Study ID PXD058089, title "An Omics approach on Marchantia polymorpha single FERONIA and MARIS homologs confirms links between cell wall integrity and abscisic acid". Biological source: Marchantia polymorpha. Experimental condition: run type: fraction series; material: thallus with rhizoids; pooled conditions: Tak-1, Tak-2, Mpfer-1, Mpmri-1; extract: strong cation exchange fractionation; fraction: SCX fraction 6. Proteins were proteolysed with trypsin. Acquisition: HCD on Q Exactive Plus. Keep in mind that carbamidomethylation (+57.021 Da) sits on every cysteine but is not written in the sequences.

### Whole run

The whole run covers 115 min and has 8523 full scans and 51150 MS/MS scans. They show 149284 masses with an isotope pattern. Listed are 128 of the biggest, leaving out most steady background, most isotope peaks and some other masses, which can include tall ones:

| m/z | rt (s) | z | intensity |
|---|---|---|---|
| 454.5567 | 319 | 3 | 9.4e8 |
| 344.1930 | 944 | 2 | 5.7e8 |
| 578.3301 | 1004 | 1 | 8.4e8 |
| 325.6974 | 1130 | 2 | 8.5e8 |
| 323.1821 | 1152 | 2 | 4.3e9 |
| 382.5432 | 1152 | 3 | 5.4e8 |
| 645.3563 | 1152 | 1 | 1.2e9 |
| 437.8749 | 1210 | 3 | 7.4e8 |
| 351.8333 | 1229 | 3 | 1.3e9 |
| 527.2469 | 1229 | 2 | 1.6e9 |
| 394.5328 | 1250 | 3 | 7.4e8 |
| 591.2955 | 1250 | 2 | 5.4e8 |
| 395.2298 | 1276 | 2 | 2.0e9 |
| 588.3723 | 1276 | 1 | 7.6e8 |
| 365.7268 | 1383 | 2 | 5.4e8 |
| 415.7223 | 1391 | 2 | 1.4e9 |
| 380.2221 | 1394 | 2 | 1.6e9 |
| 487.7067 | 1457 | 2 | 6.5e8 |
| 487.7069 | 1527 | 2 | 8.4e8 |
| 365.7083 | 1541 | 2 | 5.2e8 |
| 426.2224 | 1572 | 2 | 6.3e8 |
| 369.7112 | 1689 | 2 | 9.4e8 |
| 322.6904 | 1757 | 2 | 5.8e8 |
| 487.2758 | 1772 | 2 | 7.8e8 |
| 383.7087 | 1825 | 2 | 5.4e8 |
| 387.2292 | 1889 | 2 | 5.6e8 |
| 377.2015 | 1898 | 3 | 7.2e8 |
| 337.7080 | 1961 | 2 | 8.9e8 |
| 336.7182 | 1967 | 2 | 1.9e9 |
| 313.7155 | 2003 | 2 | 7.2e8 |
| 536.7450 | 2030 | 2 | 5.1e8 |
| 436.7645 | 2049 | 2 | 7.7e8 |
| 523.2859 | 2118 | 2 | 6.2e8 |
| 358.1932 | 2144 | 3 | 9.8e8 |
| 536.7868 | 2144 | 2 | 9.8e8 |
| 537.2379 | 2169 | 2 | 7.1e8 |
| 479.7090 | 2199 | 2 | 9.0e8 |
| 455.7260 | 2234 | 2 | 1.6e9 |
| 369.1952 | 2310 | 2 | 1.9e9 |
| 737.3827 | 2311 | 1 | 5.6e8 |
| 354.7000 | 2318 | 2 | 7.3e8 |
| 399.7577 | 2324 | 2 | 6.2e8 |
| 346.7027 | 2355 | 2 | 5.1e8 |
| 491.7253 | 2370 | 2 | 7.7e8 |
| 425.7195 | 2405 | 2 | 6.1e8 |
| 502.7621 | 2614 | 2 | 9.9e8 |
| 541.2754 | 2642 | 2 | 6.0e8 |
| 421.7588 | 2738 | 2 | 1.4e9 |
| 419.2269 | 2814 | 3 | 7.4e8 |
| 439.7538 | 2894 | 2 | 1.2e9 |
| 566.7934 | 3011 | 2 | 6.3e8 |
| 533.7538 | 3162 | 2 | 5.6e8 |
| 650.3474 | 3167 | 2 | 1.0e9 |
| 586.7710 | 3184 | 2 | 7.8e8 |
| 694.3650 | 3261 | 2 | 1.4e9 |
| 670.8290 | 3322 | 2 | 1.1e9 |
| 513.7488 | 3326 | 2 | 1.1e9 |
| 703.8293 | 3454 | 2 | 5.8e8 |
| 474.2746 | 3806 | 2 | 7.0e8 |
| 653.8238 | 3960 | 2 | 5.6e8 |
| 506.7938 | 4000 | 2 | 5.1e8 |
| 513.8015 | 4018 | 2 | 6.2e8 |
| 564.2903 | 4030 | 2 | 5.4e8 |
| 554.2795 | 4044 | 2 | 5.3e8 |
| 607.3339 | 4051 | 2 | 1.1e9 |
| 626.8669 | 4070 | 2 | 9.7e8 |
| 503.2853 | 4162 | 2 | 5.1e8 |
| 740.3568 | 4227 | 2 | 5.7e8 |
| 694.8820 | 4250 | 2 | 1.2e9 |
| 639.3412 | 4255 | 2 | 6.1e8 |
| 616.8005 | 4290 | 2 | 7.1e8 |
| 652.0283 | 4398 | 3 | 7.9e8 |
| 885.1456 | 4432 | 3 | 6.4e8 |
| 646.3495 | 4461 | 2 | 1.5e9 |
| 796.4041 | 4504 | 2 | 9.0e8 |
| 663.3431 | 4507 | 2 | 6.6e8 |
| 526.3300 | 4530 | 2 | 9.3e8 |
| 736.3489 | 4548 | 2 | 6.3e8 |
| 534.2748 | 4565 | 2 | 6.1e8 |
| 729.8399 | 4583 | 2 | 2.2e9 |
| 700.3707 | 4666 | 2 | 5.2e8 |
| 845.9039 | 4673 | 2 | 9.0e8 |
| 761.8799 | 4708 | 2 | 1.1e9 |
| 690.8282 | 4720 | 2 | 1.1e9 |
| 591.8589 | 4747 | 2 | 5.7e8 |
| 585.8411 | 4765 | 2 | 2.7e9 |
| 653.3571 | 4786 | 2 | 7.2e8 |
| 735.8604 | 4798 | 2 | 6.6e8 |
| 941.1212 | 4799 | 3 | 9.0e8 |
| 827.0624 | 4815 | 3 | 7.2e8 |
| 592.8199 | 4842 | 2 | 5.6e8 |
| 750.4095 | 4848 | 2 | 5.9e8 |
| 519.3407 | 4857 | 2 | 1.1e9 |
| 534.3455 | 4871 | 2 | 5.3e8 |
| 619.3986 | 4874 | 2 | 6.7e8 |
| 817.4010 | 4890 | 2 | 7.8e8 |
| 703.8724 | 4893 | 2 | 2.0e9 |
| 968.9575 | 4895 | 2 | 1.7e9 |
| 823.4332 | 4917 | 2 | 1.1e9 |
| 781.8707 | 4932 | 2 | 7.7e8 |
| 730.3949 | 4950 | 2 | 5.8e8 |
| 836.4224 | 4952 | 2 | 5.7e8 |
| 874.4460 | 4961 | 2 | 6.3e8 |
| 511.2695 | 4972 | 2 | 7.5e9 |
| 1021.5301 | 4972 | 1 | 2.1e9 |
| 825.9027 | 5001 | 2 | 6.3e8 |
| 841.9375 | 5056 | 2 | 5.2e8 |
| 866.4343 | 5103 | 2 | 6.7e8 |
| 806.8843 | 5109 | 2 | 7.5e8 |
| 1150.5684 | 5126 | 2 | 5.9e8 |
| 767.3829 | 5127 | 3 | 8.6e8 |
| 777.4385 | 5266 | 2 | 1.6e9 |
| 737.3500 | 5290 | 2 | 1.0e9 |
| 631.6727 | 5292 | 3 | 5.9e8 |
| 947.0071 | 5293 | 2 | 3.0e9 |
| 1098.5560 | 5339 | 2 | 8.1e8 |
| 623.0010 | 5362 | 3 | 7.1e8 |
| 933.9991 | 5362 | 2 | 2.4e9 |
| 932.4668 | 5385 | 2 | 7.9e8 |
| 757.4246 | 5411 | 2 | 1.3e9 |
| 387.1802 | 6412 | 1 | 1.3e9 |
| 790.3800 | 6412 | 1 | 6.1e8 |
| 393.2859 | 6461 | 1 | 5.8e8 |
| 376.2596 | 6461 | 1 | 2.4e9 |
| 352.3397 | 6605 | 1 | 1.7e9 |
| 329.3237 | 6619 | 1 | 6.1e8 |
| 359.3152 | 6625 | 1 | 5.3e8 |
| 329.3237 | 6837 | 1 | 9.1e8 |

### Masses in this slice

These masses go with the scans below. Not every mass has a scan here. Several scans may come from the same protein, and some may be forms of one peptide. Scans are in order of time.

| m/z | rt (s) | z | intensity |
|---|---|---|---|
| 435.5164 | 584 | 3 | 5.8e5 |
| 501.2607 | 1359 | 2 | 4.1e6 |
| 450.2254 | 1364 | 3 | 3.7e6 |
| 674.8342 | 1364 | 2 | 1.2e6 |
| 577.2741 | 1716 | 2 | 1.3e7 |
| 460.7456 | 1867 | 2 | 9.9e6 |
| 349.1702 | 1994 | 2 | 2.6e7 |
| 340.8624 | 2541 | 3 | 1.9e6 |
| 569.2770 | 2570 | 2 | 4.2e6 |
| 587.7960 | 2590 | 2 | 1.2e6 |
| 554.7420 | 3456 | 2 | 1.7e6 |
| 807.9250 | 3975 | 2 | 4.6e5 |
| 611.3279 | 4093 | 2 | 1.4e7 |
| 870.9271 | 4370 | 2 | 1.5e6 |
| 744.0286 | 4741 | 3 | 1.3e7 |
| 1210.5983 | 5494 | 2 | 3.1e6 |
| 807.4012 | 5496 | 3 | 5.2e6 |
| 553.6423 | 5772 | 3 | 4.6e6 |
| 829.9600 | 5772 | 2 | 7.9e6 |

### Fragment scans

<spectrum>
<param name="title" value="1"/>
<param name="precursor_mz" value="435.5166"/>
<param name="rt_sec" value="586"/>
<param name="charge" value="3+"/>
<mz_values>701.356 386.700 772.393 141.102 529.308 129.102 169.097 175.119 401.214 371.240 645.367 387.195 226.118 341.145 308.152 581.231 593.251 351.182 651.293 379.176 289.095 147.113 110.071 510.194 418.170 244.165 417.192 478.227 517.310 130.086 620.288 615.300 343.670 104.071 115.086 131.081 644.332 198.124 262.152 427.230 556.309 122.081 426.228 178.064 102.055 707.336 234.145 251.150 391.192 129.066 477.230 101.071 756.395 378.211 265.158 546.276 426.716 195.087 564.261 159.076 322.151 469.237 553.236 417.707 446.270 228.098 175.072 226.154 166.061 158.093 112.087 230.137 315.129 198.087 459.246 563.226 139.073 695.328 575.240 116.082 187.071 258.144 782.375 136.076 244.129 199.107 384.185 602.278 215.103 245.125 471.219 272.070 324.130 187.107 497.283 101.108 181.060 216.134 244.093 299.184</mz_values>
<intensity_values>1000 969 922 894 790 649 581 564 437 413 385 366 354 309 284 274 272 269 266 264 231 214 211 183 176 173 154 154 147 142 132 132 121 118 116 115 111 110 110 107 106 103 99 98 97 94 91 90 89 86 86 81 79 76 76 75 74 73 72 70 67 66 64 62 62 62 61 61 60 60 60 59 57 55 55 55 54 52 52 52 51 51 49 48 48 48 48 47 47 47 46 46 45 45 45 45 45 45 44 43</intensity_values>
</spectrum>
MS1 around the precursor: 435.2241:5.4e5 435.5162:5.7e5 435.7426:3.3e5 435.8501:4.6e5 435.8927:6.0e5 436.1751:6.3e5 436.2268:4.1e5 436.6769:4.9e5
Explained peaks: no ion series assigned
Top candidate: no reliable match

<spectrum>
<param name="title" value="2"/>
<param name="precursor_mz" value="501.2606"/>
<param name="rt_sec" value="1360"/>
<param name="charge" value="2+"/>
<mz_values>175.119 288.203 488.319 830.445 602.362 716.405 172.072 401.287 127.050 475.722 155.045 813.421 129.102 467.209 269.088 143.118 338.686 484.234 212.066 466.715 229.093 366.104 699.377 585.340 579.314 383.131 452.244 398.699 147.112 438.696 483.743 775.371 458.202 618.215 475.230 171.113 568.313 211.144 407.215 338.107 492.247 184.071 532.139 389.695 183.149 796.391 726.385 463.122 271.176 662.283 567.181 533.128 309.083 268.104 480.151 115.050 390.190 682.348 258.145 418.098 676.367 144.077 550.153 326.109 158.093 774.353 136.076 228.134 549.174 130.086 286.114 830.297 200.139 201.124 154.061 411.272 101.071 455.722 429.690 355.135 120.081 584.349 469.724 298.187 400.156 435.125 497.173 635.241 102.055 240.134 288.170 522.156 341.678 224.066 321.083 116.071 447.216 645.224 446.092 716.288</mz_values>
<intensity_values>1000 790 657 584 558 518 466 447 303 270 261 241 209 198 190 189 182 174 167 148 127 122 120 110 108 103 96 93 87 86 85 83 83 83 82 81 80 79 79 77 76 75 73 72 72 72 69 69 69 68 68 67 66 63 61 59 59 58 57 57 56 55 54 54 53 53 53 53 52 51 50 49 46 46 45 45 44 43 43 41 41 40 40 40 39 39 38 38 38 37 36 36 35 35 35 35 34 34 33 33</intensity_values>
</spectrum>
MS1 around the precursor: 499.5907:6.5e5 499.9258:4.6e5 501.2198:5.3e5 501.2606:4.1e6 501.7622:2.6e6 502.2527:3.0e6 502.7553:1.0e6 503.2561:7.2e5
Explained peaks: 144.08 is a2, 154.06 is b2-H2O, 155.05 is b2-NH3, 158.09 is y1-NH3, 172.07 is b2, 175.12 is y1, 201.12 is int(SL), 229.09 is int(NN), 268.10 is b3-H2O, 269.09 is b3-NH3, 271.18 is y2-NH3, 286.11 is b3, 288.20 is y2, 383.13 is b4-NH3, 400.16 is b4, 401.29 is y3, 407.22 is y7-NH3++, 488.32 is y4, 497.17 is b5-NH3, 584.35 is y5-H2O, 585.34 is y5-NH3, 602.36 is y5, 699.38 is y6-NH3, 716.41 is y6, 813.42 is y7-NH3, 830.45 is y7
Top candidate: GNNNNSLLR
P(correct): 99%

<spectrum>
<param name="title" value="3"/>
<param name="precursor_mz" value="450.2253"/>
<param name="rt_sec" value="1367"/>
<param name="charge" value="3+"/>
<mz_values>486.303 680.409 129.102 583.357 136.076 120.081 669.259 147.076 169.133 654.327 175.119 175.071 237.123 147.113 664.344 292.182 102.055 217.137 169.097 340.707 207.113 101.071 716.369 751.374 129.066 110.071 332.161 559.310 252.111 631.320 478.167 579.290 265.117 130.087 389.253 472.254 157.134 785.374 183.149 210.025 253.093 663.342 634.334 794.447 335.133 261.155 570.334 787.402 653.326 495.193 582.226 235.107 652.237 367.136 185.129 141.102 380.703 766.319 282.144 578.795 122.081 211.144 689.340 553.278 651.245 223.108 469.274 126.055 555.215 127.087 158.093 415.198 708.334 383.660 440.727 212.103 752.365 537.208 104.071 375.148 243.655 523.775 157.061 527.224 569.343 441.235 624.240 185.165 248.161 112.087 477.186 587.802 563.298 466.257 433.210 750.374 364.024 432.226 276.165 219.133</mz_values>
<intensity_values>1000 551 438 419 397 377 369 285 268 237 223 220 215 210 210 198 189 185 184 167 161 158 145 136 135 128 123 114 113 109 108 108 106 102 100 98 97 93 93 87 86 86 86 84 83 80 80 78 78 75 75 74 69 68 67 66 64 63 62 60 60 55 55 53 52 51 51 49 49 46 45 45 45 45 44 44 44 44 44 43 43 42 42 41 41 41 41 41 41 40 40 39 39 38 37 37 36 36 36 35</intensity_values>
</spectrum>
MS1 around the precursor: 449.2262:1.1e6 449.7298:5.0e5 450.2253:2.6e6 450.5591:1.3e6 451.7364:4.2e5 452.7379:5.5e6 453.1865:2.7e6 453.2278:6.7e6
Explained peaks: 101.07 is Imm-Q, 110.07 is Imm-H, 112.09 is Imm-R-NH3, 147.08 is a2, 157.06 is b2-H2O, 158.09 is y1-NH3, 175.07 is b2, 175.12 is y1, 183.15 is int(PL-CO), 211.14 is int(PL), 212.10 is int(NP), 243.66 is y4++, 252.11 is int(HN), 253.09 is int(DH), 276.17 is y2, 292.18 is y5++, 335.13 is b6++, 340.71 is y6++, 367.14 is int(DHN), 375.15 is b7-NH3++, 383.66 is b7++, 389.25 is y3, 466.26 is y8++, 469.27 is y4-NH3, 486.30 is y4, 495.19 is int(QDHN), 523.78 is y9++, 527.22 is a5, 537.21 is b5-H2O, 555.22 is b5, 578.80 is y10-H2O++, 579.29 is y10-NH3++, 583.36 is y5, 587.80 is y10++, 631.32 is y11++, 651.25 is b6-H2O, 652.24 is b6-NH3, 669.26 is b6, 680.41 is y6, 766.32 is b7, 794.45 is y7
Top candidate: SSQDHNPPPLTR
P(correct): 99%

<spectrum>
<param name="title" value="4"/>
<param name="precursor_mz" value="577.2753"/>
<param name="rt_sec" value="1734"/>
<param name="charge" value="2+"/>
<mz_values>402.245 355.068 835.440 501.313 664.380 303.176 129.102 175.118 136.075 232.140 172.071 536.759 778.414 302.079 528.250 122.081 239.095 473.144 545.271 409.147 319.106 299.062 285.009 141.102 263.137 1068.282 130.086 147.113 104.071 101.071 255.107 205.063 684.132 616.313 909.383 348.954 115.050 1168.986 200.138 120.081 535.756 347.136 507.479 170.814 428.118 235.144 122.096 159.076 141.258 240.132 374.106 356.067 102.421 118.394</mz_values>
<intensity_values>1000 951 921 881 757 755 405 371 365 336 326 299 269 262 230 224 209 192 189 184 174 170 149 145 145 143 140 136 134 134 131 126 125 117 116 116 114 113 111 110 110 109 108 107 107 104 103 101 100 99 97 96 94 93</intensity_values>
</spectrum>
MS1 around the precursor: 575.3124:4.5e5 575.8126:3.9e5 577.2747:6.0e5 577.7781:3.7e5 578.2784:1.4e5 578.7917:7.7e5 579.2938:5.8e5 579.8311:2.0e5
Explained peaks: 136.08 is Imm-Y, 172.07 is b2, 175.12 is y1, 205.06 is int(M[Oxidation]G), 232.14 is y2, 235.14 is int(YV-CO), 255.11 is b3-CH4SO, 263.14 is int(YV), 302.08 is b3-NH3, 303.18 is y3, 319.11 is b3, 402.25 is y4, 473.14 is b5-NH3, 501.31 is y5, 545.27 is p-CH4SO++, 664.38 is y6, 778.41 is y7, 835.44 is y8
Top candidate: GNM[Oxidation]GNYVVAGR
P(correct): 99%

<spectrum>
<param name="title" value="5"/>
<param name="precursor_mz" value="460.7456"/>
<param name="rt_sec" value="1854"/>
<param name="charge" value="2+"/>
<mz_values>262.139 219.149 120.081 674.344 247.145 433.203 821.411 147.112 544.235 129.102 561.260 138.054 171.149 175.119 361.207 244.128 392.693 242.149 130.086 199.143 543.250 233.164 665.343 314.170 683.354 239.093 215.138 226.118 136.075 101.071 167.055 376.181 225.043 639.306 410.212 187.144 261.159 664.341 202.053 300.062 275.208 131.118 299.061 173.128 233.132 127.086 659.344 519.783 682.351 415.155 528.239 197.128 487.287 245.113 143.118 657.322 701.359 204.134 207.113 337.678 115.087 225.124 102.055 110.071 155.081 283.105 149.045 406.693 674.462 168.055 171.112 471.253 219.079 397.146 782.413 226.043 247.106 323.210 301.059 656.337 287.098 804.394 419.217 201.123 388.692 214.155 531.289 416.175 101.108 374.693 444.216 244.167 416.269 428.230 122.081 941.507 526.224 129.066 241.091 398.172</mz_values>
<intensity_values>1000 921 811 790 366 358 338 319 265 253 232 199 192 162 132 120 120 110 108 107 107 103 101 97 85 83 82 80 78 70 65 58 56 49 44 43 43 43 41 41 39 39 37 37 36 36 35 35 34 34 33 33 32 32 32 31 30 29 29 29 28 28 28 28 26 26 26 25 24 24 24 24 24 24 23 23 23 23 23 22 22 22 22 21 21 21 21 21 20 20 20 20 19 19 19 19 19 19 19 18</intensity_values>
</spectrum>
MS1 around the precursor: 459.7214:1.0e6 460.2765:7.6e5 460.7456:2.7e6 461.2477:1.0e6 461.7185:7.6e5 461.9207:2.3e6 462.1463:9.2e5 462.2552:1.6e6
Explained peaks: 101.07 is Imm-Q, 101.11 is Imm-K, 120.08 is Imm-F, 129.10 is y1-H2O, 130.09 is y1-NH3, 147.11 is y1, 214.16 is int(LQ-CO), 219.15 is a2, 233.16 is int(FL-CO), 242.15 is int(LQ), 244.13 is y2-H2O, 245.11 is y2-NH3, 247.15 is b2, 261.16 is int(FL), 262.14 is y2, 287.10 is int(GND), 337.68 is y6++, 376.18 is y3, 415.16 is int(QGND), 416.18 is y4-NH3, 433.20 is y4, 543.25 is y5-H2O, 544.24 is y5-NH3, 561.26 is y5, 656.34 is y6-H2O, 657.32 is y6-NH3, 659.34 is b6, 674.34 is y6, 804.39 is y7-NH3, 821.41 is y7
Top candidate: VFLQGNDK
P(correct): 99%

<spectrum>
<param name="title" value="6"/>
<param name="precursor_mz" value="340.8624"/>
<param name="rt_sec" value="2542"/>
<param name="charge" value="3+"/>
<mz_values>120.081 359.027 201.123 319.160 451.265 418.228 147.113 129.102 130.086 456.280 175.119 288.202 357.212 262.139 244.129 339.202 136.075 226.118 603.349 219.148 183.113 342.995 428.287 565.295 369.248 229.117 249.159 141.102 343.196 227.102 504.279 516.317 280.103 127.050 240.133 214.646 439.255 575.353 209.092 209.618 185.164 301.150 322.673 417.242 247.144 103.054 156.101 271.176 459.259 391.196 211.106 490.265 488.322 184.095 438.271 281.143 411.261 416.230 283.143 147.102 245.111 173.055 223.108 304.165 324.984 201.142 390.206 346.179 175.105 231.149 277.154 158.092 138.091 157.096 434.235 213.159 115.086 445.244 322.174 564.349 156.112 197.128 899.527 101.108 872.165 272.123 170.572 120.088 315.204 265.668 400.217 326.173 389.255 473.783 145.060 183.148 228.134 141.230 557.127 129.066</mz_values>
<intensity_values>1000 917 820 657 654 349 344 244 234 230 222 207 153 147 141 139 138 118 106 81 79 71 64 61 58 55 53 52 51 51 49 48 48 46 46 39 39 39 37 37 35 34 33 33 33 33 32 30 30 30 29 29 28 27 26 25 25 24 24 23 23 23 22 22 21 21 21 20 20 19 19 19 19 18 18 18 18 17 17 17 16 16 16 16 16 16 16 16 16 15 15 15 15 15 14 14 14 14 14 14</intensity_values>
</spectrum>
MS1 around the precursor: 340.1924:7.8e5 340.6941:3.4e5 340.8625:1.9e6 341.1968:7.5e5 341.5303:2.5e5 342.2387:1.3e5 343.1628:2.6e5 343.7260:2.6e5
Explained peaks: 101.11 is Imm-K, 120.08 is Imm-F, 129.10 is y1-H2O, 130.09 is y1-NH3, 145.06 is int(GD-CO), 147.11 is y1, 157.10 is int(VG), 173.06 is int(GD), 185.16 is int(IV-CO), 209.62 is y4++, 213.16 is int(IV), 219.15 is int(VF-CO), 226.12 is b2-H2O, 227.10 is b2-NH3, 244.13 is b2, 245.11 is y2-NH3, 247.14 is int(VF), 262.14 is y2, 272.12 is int(VGD), 301.15 is y3-H2O, 304.17 is int(FVG), 319.16 is y3, 339.20 is b3-H2O, 343.20 is b6-NH3++, 357.21 is b3, 400.22 is y4-H2O, 418.23 is y4, 428.29 is a4, 438.27 is b4-H2O, 439.26 is b4-NH3, 456.28 is b4, 488.32 is int(KIVF), 565.30 is y5, 575.35 is a5, 603.35 is b5
Top candidate: DKIVFVGDK
P(correct): 99%

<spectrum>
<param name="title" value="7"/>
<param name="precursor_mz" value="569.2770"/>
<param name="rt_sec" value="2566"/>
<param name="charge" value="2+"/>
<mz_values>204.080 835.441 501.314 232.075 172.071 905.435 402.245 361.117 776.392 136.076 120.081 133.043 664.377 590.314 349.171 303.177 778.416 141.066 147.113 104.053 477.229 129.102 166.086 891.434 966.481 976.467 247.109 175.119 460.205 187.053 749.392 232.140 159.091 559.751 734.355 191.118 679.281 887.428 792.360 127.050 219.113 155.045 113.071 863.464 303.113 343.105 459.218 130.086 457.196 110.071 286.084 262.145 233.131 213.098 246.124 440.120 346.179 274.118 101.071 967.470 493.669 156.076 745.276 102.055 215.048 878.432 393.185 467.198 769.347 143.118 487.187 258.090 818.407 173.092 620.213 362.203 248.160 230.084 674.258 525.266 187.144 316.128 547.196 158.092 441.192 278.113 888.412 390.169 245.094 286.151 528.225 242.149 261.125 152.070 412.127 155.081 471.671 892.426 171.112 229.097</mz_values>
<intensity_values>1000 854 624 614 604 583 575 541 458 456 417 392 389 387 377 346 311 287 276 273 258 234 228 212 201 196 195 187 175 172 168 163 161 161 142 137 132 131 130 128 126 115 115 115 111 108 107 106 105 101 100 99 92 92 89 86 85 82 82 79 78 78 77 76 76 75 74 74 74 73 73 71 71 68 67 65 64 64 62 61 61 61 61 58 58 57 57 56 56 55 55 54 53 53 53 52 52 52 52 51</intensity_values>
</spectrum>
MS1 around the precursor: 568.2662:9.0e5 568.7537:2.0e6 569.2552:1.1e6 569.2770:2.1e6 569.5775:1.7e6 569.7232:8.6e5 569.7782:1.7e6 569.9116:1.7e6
Compared with scan 4, this peptide measures about 16.00 Da lighter. Recurring here: scan 4's y1, y2, y3, y4, y5, y6, y7 and y8. Moved by the same mass: that scan's b3 to 303.11.
Explained peaks: 104.05 is Imm-M, 136.08 is Imm-Y, 155.05 is b2-NH3, 158.09 is y1-NH3, 172.07 is b2, 175.12 is y1, 232.14 is y2, 286.08 is b3-NH3, 286.15 is y3-NH3, 303.11 is b3, 303.18 is y3, 343.11 is b4-NH3, 402.25 is y4, 501.31 is y5, 620.21 is b6-NH3, 664.38 is y6, 778.42 is y7, 818.41 is y8-NH3, 835.44 is y8, 966.48 is y9
Top candidate: GNMGNYVVAGR
P(correct): 99%
Apparently also in the isolation window: CAEWLQSDK (2+, m/z 568.75): 147.11 is y1, 232.08 is b2, 349.17 is y3, 361.12 is b3, 477.23 is y4, 547.20 is b4, 590.31 is y5, 776.39 is y6, 905.44 is y7, 976.47 is y8

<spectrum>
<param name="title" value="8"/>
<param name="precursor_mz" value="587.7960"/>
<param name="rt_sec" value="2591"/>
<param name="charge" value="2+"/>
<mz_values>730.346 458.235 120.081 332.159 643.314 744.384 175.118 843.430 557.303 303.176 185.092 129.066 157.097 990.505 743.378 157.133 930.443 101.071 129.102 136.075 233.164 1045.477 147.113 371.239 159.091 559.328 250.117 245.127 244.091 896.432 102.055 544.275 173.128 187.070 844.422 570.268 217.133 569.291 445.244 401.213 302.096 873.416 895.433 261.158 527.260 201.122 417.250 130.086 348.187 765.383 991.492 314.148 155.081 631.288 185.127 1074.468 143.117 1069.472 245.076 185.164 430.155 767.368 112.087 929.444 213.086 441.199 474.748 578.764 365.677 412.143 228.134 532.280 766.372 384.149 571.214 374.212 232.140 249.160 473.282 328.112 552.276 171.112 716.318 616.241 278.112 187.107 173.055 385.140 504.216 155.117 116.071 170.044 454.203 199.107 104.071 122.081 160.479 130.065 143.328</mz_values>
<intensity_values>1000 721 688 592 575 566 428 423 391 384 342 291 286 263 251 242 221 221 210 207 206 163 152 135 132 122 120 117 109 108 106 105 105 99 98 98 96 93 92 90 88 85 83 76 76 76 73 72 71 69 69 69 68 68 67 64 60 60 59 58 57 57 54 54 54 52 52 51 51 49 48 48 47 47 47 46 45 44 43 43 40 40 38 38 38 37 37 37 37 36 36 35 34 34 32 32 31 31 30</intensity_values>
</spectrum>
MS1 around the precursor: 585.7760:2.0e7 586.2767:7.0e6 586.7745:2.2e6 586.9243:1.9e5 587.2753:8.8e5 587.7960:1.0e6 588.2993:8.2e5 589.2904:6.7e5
Explained peaks: 101.07 is Imm-Q, 112.09 is Imm-R-NH3, 120.08 is Imm-F, 157.10 is a2, 175.12 is y1, 185.09 is b2, 303.18 is y2, 314.15 is b3-H2O, 332.16 is b3, 365.68 is y6++, 417.25 is a4, 445.24 is b4, 532.28 is b5, 544.28 is y9++, 643.31 is y5, 730.35 is y6, 843.43 is y7, 990.51 is y8
Top candidate: SPFISPQDQR
P(correct): 99%

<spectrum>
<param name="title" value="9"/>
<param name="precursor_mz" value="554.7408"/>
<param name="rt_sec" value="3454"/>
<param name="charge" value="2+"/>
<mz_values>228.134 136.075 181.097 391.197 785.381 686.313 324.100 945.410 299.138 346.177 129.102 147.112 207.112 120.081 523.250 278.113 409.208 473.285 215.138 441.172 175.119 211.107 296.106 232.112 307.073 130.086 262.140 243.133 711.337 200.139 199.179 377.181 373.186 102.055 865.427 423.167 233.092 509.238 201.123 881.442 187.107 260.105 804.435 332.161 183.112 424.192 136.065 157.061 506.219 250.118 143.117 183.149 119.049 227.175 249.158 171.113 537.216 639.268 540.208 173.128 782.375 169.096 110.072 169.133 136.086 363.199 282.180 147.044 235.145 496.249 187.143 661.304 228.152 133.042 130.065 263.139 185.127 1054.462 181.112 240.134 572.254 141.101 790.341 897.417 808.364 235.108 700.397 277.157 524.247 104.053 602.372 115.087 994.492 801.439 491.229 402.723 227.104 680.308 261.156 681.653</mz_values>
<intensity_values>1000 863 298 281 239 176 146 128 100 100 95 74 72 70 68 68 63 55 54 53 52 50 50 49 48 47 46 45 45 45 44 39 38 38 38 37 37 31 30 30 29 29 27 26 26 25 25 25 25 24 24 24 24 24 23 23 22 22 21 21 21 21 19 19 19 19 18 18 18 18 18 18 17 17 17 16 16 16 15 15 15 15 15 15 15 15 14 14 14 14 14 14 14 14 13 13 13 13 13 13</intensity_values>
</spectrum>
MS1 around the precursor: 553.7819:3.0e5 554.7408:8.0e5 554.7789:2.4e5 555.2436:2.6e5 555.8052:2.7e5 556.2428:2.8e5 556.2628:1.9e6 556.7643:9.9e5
Explained peaks: 120.08 is Imm-F, 129.10 is y1-H2O, 130.09 is y1-NH3, 133.04 is Imm-C(cam), 136.08 is Imm-Y, 147.11 is y1, 262.14 is y2, 296.11 is a2, 324.10 is b2, 377.18 is int(VYN), 391.20 is y3-H2O, 409.21 is y3, 423.17 is b3, 506.22 is y4-NH3, 523.25 is y4, 524.25 is int(VYNF), 540.21 is int(YNFD), 686.31 is y5, 785.38 is y6, 945.41 is y7
Top candidate: YCVYNFDK
P(correct): 99%

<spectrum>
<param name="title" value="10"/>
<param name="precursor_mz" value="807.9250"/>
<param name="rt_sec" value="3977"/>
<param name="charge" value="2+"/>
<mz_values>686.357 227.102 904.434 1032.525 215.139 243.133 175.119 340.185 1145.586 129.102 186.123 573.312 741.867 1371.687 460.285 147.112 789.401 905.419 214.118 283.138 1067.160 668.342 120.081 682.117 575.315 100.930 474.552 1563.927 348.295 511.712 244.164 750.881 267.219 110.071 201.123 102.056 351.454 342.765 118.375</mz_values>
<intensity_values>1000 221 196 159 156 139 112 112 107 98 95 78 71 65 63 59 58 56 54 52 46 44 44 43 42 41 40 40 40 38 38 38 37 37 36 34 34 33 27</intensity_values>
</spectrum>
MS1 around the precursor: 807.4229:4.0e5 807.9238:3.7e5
Explained peaks: 102.06 is Imm-E, 175.12 is y1, 215.14 is a2, 227.10 is int(EP), 243.13 is b2, 340.19 is b3, 460.29 is y4, 573.31 is y10++, 575.32 is y5, 686.36 is y12++, 741.87 is y13-H2O++, 750.88 is y13++, 789.40 is y7, 904.43 is y8, 1032.53 is y9, 1371.69 is y12
Top candidate: LEPELKDVDDATLR picked at isotope +1
P(correct): 99%

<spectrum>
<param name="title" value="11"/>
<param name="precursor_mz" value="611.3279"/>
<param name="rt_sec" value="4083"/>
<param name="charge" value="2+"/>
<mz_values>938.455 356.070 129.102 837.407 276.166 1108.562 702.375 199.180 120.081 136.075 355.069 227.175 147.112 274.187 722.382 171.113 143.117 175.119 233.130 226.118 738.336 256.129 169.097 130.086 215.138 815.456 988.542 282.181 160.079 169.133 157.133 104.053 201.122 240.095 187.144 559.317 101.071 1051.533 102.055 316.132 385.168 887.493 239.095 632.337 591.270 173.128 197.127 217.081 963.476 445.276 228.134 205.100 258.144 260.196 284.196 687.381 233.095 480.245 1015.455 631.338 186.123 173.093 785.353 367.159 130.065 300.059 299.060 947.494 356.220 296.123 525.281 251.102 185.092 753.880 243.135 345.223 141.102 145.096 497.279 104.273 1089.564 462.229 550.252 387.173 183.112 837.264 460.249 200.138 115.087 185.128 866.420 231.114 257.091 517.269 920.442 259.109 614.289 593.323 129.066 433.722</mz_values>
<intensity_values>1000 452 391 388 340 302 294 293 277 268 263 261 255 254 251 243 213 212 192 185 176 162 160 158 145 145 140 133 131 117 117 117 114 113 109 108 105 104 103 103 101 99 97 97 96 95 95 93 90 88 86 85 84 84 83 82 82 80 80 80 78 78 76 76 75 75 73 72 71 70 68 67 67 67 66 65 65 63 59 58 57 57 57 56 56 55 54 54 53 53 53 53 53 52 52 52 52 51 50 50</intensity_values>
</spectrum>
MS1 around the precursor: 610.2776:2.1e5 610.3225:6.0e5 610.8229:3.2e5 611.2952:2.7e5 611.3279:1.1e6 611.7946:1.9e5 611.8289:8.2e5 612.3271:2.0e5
Explained peaks: 129.10 is y1-H2O, 130.09 is y1-NH3, 136.08 is Imm-Y, 143.12 is a2, 147.11 is y1, 171.11 is b2, 260.20 is y2, 284.20 is b3, 445.28 is y4, 517.27 is y9-H2O++, 559.32 is y5, 722.38 is y6, 837.41 is y7, 920.44 is y8-H2O, 938.46 is y8, 1051.53 is y9, 1108.56 is y10
Top candidate: LGITDYNNALK
P(correct): 99%

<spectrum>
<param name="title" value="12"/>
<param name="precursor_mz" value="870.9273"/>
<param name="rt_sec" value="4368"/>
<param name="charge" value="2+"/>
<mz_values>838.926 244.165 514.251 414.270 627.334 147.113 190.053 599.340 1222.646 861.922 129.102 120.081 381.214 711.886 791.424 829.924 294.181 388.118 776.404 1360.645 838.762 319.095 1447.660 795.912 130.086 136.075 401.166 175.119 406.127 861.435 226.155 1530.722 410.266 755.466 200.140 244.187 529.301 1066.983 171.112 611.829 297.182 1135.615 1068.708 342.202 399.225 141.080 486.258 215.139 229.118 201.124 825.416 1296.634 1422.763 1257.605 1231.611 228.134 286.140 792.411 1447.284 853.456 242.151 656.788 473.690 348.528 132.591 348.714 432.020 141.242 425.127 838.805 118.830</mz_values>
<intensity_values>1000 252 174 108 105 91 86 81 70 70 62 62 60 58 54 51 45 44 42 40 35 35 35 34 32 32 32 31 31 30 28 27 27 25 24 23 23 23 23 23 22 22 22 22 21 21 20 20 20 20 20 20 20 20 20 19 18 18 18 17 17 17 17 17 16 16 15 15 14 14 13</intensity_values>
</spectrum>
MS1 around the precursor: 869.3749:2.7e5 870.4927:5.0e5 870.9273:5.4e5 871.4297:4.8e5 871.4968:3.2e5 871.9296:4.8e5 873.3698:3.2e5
Explained peaks: 120.08 is Imm-F, 129.10 is y1-H2O, 130.09 is y1-NH3, 147.11 is y1, 190.05 is b1, 294.18 is y2, 319.10 is b2, 381.21 is y3, 388.12 is b3-H2O, 406.13 is b3, 611.83 is y11++, 711.89 is y13++, 776.40 is y14++, 791.42 is y7, 838.93 is p-CH4SO++, 861.92 is p-H2O++, 1135.62 is y10, 1222.65 is y11, 1231.61 is b11, 1360.65 is b12, 1422.76 is y13, 1447.66 is b13
Top candidate: [Acetyl]-M[Oxidation]ESLSSTRPLAESFK
P(correct): 99%

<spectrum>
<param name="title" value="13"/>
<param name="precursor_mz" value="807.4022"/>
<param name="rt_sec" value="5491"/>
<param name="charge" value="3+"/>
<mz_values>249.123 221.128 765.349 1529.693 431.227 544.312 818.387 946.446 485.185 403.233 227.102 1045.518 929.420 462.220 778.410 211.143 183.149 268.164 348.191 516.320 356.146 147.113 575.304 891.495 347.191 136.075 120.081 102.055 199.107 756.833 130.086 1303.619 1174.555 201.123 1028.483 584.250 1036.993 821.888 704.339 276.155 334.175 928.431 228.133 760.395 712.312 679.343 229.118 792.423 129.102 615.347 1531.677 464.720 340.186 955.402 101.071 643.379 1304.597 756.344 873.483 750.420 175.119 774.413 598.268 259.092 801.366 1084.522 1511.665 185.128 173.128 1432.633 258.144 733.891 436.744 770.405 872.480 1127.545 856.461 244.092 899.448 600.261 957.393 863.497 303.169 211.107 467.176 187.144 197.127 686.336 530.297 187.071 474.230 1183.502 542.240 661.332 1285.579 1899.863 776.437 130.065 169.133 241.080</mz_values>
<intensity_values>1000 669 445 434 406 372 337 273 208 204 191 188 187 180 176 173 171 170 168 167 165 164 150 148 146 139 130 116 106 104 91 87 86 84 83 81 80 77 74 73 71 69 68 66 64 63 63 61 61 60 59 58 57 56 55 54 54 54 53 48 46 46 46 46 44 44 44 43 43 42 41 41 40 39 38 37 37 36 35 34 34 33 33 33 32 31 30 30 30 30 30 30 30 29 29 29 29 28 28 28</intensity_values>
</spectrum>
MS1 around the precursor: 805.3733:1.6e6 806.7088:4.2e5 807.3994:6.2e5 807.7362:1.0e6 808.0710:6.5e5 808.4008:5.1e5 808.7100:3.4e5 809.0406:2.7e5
Explained peaks: 101.07 is Imm-Q, 102.06 is Imm-E, 120.08 is Imm-F, 129.10 is y1-H2O, 130.09 is y1-NH3, 136.08 is Imm-Y, 147.11 is y1, 169.13 is int(VP-CO), 183.15 is int(PL-CO), 187.07 is int(DA), 197.13 is int(VP), 199.11 is int(PE-CO), 201.12 is int(EV-CO), 211.11 is int(EV-H2O), 211.14 is int(PL), 221.13 is a2, 227.10 is int(PE), 228.13 is int(VQ), 229.12 is int(EV), 241.08 is int(EE-H2O), 244.09 is int(NE), 249.12 is b2, 258.14 is y2-H2O, 259.09 is int(EE), 268.16 is int(PLG), 276.16 is y2, 334.18 is int(LGY), 340.19 is int(IPE), 347.19 is y3, 348.19 is b3, 356.15 is int(PEE), 431.23 is int(PLGY), 462.22 is y4, 464.72 is y8-H2O++, 485.19 is int(PEEE), 544.31 is int(PLGYI), 575.30 is y5, 584.25 is int(PEEEV), 615.35 is b6, 686.34 is y6-H2O, 704.34 is y6, 712.31 is int(PEEEVQ), 750.42 is a7, 756.34 is y13-H2O++, 756.83 is y13-NH3++, 760.40 is b7-H2O, 765.35 is y13++, 778.41 is b7, 801.37 is y7-NH3, 818.39 is y7, 821.89 is y14++, 863.50 is a8, 873.48 is b8-H2O, 891.50 is b8, 928.43 is y8-H2O, 929.42 is y8-NH3, 946.45 is y8, 1028.48 is y9-NH3, 1036.99 is y18++, 1045.52 is y9, 1174.56 is y10, 1285.58 is y11-H2O, 1432.63 is y12, 1529.69 is y13
Top candidate: TFVPLGYIPEEEVQNELDAEK
P(correct): 99%

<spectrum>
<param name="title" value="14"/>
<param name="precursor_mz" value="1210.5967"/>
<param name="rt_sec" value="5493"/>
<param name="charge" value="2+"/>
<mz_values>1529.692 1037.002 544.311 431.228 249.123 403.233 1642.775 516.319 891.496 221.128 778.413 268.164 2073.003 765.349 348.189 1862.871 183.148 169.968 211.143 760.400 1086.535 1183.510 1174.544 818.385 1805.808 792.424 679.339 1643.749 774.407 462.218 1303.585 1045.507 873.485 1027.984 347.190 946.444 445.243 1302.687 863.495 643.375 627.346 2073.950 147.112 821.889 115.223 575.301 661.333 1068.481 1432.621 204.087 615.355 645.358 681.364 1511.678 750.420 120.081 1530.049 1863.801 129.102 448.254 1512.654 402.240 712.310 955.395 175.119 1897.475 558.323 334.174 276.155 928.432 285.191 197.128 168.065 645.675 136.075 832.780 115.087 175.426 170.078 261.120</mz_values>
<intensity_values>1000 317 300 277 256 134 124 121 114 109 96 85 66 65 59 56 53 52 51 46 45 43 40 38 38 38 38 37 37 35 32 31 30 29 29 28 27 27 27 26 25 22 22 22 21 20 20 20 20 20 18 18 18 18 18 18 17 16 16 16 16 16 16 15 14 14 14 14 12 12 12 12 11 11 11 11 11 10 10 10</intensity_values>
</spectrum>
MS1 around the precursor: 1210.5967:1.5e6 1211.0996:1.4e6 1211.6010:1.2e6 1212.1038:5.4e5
Same neutral mass as scan 13, in a different charge state and at about the same time. The peaks in common include scan 13's y8, y9, y10, y12, y13, y13++, y14++ and y18++.
Explained peaks: 120.08 is Imm-F, 129.10 is y1-H2O, 136.08 is Imm-Y, 147.11 is y1, 183.15 is int(PL-CO), 197.13 is int(VP), 211.14 is int(PL), 221.13 is a2, 249.12 is b2, 268.16 is int(PLG), 276.16 is y2, 334.17 is int(LGY), 347.19 is y3, 348.19 is b3, 431.23 is int(PLGY), 445.24 is b4, 462.22 is y4, 544.31 is int(PLGYI), 558.32 is b5, 575.30 is y5, 615.36 is b6, 712.31 is int(PEEEVQ), 750.42 is a7, 760.40 is b7-H2O, 765.35 is y13++, 778.41 is b7, 818.39 is y7, 821.89 is y14++, 863.50 is a8, 873.49 is b8-H2O, 891.50 is b8, 928.43 is y8-H2O, 946.44 is y8, 1027.98 is y18-H2O++, 1037.00 is y18++, 1045.51 is y9, 1086.54 is y19++, 1174.54 is y10, 1303.59 is y11, 1432.62 is y12, 1511.68 is y13-H2O, 1512.65 is y13-NH3, 1529.69 is y13, 1642.78 is y14, 1862.87 is y16, 2073.00 is y18
Top candidate: TFVPLGYIPEEEVQNELDAEK
P(correct): 99%

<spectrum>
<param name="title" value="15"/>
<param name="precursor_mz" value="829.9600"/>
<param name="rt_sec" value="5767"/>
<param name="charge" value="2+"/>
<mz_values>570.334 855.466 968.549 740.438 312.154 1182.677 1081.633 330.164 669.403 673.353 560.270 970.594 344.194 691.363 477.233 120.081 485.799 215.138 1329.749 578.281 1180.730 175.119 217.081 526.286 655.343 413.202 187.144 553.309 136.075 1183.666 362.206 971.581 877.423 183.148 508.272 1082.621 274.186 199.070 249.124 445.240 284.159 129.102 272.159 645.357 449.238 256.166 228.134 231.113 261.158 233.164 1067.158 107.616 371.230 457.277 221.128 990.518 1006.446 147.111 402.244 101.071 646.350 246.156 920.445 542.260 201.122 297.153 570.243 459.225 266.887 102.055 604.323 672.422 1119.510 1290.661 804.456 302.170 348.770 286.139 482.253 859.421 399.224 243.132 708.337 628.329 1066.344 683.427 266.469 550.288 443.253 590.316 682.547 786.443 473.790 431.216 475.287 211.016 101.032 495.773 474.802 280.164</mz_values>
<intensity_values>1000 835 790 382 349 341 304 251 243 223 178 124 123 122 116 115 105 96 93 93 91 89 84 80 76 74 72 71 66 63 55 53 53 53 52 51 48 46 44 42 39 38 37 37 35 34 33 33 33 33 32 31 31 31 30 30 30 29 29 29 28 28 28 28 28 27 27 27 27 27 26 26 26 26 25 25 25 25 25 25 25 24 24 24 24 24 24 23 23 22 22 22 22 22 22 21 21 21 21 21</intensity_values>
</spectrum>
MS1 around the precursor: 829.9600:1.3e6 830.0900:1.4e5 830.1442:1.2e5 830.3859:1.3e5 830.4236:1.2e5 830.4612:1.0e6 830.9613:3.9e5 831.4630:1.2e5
Explained peaks: 101.07 is Imm-Q, 120.08 is Imm-F, 175.12 is y1, 187.14 is int(TL-CO), 199.07 is b2-H2O, 215.14 is int(TL), 217.08 is b2, 221.13 is int(FT-CO), 228.13 is int(QV), 231.11 is int(FT-H2O), 233.16 is int(LF-CO), 249.12 is int(FT), 261.16 is int(LF), 274.19 is y2, 286.14 is int(DAV), 297.15 is int(PAQ), 302.17 is a3, 312.15 is b3-H2O, 330.16 is b3, 344.19 is int(TLF-H2O), 362.21 is int(TLF), 399.22 is int(IDAV), 402.24 is y3, 449.24 is a4, 459.23 is b4-H2O, 475.29 is int(LFTL), 477.23 is b4, 550.29 is a5, 553.31 is y5-NH3, 560.27 is b5-H2O, 570.33 is y5, 578.28 is b5, 669.40 is y6, 673.35 is b6-H2O, 691.36 is b6, 740.44 is y7, 786.44 is b7-H2O, 855.47 is y8, 968.55 is y9, 990.52 is b9, 1081.63 is y10, 1182.68 is y11, 1329.75 is y12
Top candidate: DTLFTLIDAVPAQVR
P(correct): 99%

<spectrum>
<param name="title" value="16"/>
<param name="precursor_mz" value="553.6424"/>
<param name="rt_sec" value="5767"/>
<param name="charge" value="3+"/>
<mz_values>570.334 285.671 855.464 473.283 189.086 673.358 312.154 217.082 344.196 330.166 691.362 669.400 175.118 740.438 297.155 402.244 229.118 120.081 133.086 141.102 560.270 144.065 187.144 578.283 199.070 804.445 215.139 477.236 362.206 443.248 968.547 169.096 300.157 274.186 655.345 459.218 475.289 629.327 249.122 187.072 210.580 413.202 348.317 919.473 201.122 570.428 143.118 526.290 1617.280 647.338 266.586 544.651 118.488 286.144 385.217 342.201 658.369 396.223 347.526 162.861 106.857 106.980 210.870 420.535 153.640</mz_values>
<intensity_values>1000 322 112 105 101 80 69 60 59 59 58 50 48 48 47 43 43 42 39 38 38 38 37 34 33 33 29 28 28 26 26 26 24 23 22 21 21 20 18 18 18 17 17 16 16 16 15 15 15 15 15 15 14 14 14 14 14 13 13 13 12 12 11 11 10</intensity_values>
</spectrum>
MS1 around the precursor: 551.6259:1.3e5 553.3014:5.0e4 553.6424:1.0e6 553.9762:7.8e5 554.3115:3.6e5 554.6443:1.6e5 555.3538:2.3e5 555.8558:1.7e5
The same neutral mass as scan 15, in a different charge state and at about the same time. Recurring here: scan 15's y1, y2, y3, y5, y6, y7, y8 and y9.
Explained peaks: 120.08 is Imm-F, 141.10 is int(PA-CO), 169.10 is int(PA), 175.12 is y1, 187.07 is int(DA), 187.14 is int(TL-CO), 189.09 is a2, 199.07 is b2-H2O, 201.12 is int(ID-CO), 215.14 is int(TL), 217.08 is b2, 229.12 is int(ID), 249.12 is int(FT), 274.19 is y2, 285.67 is y5++, 297.16 is int(PAQ), 300.16 is int(IDA), 312.15 is b3-H2O, 330.17 is b3, 342.20 is int(LID), 362.21 is y7-NH3++, 385.22 is y3-NH3, 396.22 is int(VPAQ), 402.24 is y3, 443.25 is int(TLID), 459.22 is b4-H2O, 473.28 is y4, 475.29 is int(LFTL), 477.24 is b4, 560.27 is b5-H2O, 570.33 is y5, 578.28 is b5, 669.40 is y6, 673.36 is b6-H2O, 691.36 is b6, 740.44 is y7, 804.45 is b7, 855.46 is y8, 919.47 is b8, 968.55 is y9
Top candidate: DTLFTLIDAVPAQVR
P(correct): 99%

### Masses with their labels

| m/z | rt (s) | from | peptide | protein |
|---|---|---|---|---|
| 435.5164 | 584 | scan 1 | unassigned | - |
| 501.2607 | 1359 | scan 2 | GNNNNSLLR | BHLH domain-containing protein (A0A176WAL9) |
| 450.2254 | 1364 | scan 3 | SSQDHNPPPLTR | BHLH domain-containing protein (A0A176WAL9) |
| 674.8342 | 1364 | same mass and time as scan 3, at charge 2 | SSQDHNPPPLTR | BHLH domain-containing protein (A0A176WAL9) |
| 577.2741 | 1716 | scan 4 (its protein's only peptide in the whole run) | GNM[Oxidation]GNYVVAGR | Plastid lipid-associated protein/fibrillin conserved domain-containing protein (A0A2R6WG58) (rests on one peptide) |
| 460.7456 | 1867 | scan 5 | VFLQGNDK | CRAL-TRIO domain-containing protein (A0A176W5Q4) |
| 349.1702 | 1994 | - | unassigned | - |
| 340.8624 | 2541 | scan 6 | DKIVFVGDK | CRAL-TRIO domain-containing protein (A0A176W5Q4) |
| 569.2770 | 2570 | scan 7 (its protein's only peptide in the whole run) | GNMGNYVVAGR | Plastid lipid-associated protein/fibrillin conserved domain-containing protein (A0A2R6WG58) (rests on one peptide) |
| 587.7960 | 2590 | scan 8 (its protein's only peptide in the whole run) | SPFISPQDQR | RNA helicase (A0AAF6BGS3) (rests on one peptide) |
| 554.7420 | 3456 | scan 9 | YCVYNFDK | CRAL-TRIO domain-containing protein (A0A176W5Q4) |
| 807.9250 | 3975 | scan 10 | LEPELKDVDDATLR picked at isotope +1 | CRAL-TRIO domain-containing protein (A0A176W5Q4) |
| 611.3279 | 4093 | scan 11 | LGITDYNNALK | D-ribulose kinase (A0AAF6BLL5) |
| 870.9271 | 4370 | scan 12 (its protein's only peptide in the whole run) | [Acetyl]-M[Oxidation]ESLSSTRPLAESFK | Uncharacterized protein (A0A176W7D4) (rests on one peptide) |
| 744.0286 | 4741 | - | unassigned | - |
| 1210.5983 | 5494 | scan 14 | TFVPLGYIPEEEVQNELDAEK | CRAL-TRIO domain-containing protein (A0A176W5Q4) |
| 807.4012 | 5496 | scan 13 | TFVPLGYIPEEEVQNELDAEK | CRAL-TRIO domain-containing protein (A0A176W5Q4) |
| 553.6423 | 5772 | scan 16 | DTLFTLIDAVPAQVR | D-ribulose kinase (A0AAF6BLL5) |
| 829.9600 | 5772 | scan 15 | DTLFTLIDAVPAQVR | D-ribulose kinase (A0AAF6BLL5) |

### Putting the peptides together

- Scans 2 and 3: 2 peptides of BHLH domain-containing protein (AXG93_3241s1130, A0A176WAL9). These scans cover residues 377-385 and 495-506 of its 630 residues.
- Scans 5, 6, 9, 10, 13 and 14: 5 peptides of CRAL-TRIO domain-containing protein (AXG93_3309s1280, A0A176W5Q4). These scans cover residues 56-69, 95-123, 149-156 and 231-239 of its 286 residues.
- Scans 11, 15 and 16: 2 peptides of D-ribulose kinase (Mp_5g23840, A0AAF6BLL5). These scans cover residues 136-150 and 245-255 of its 522 residues.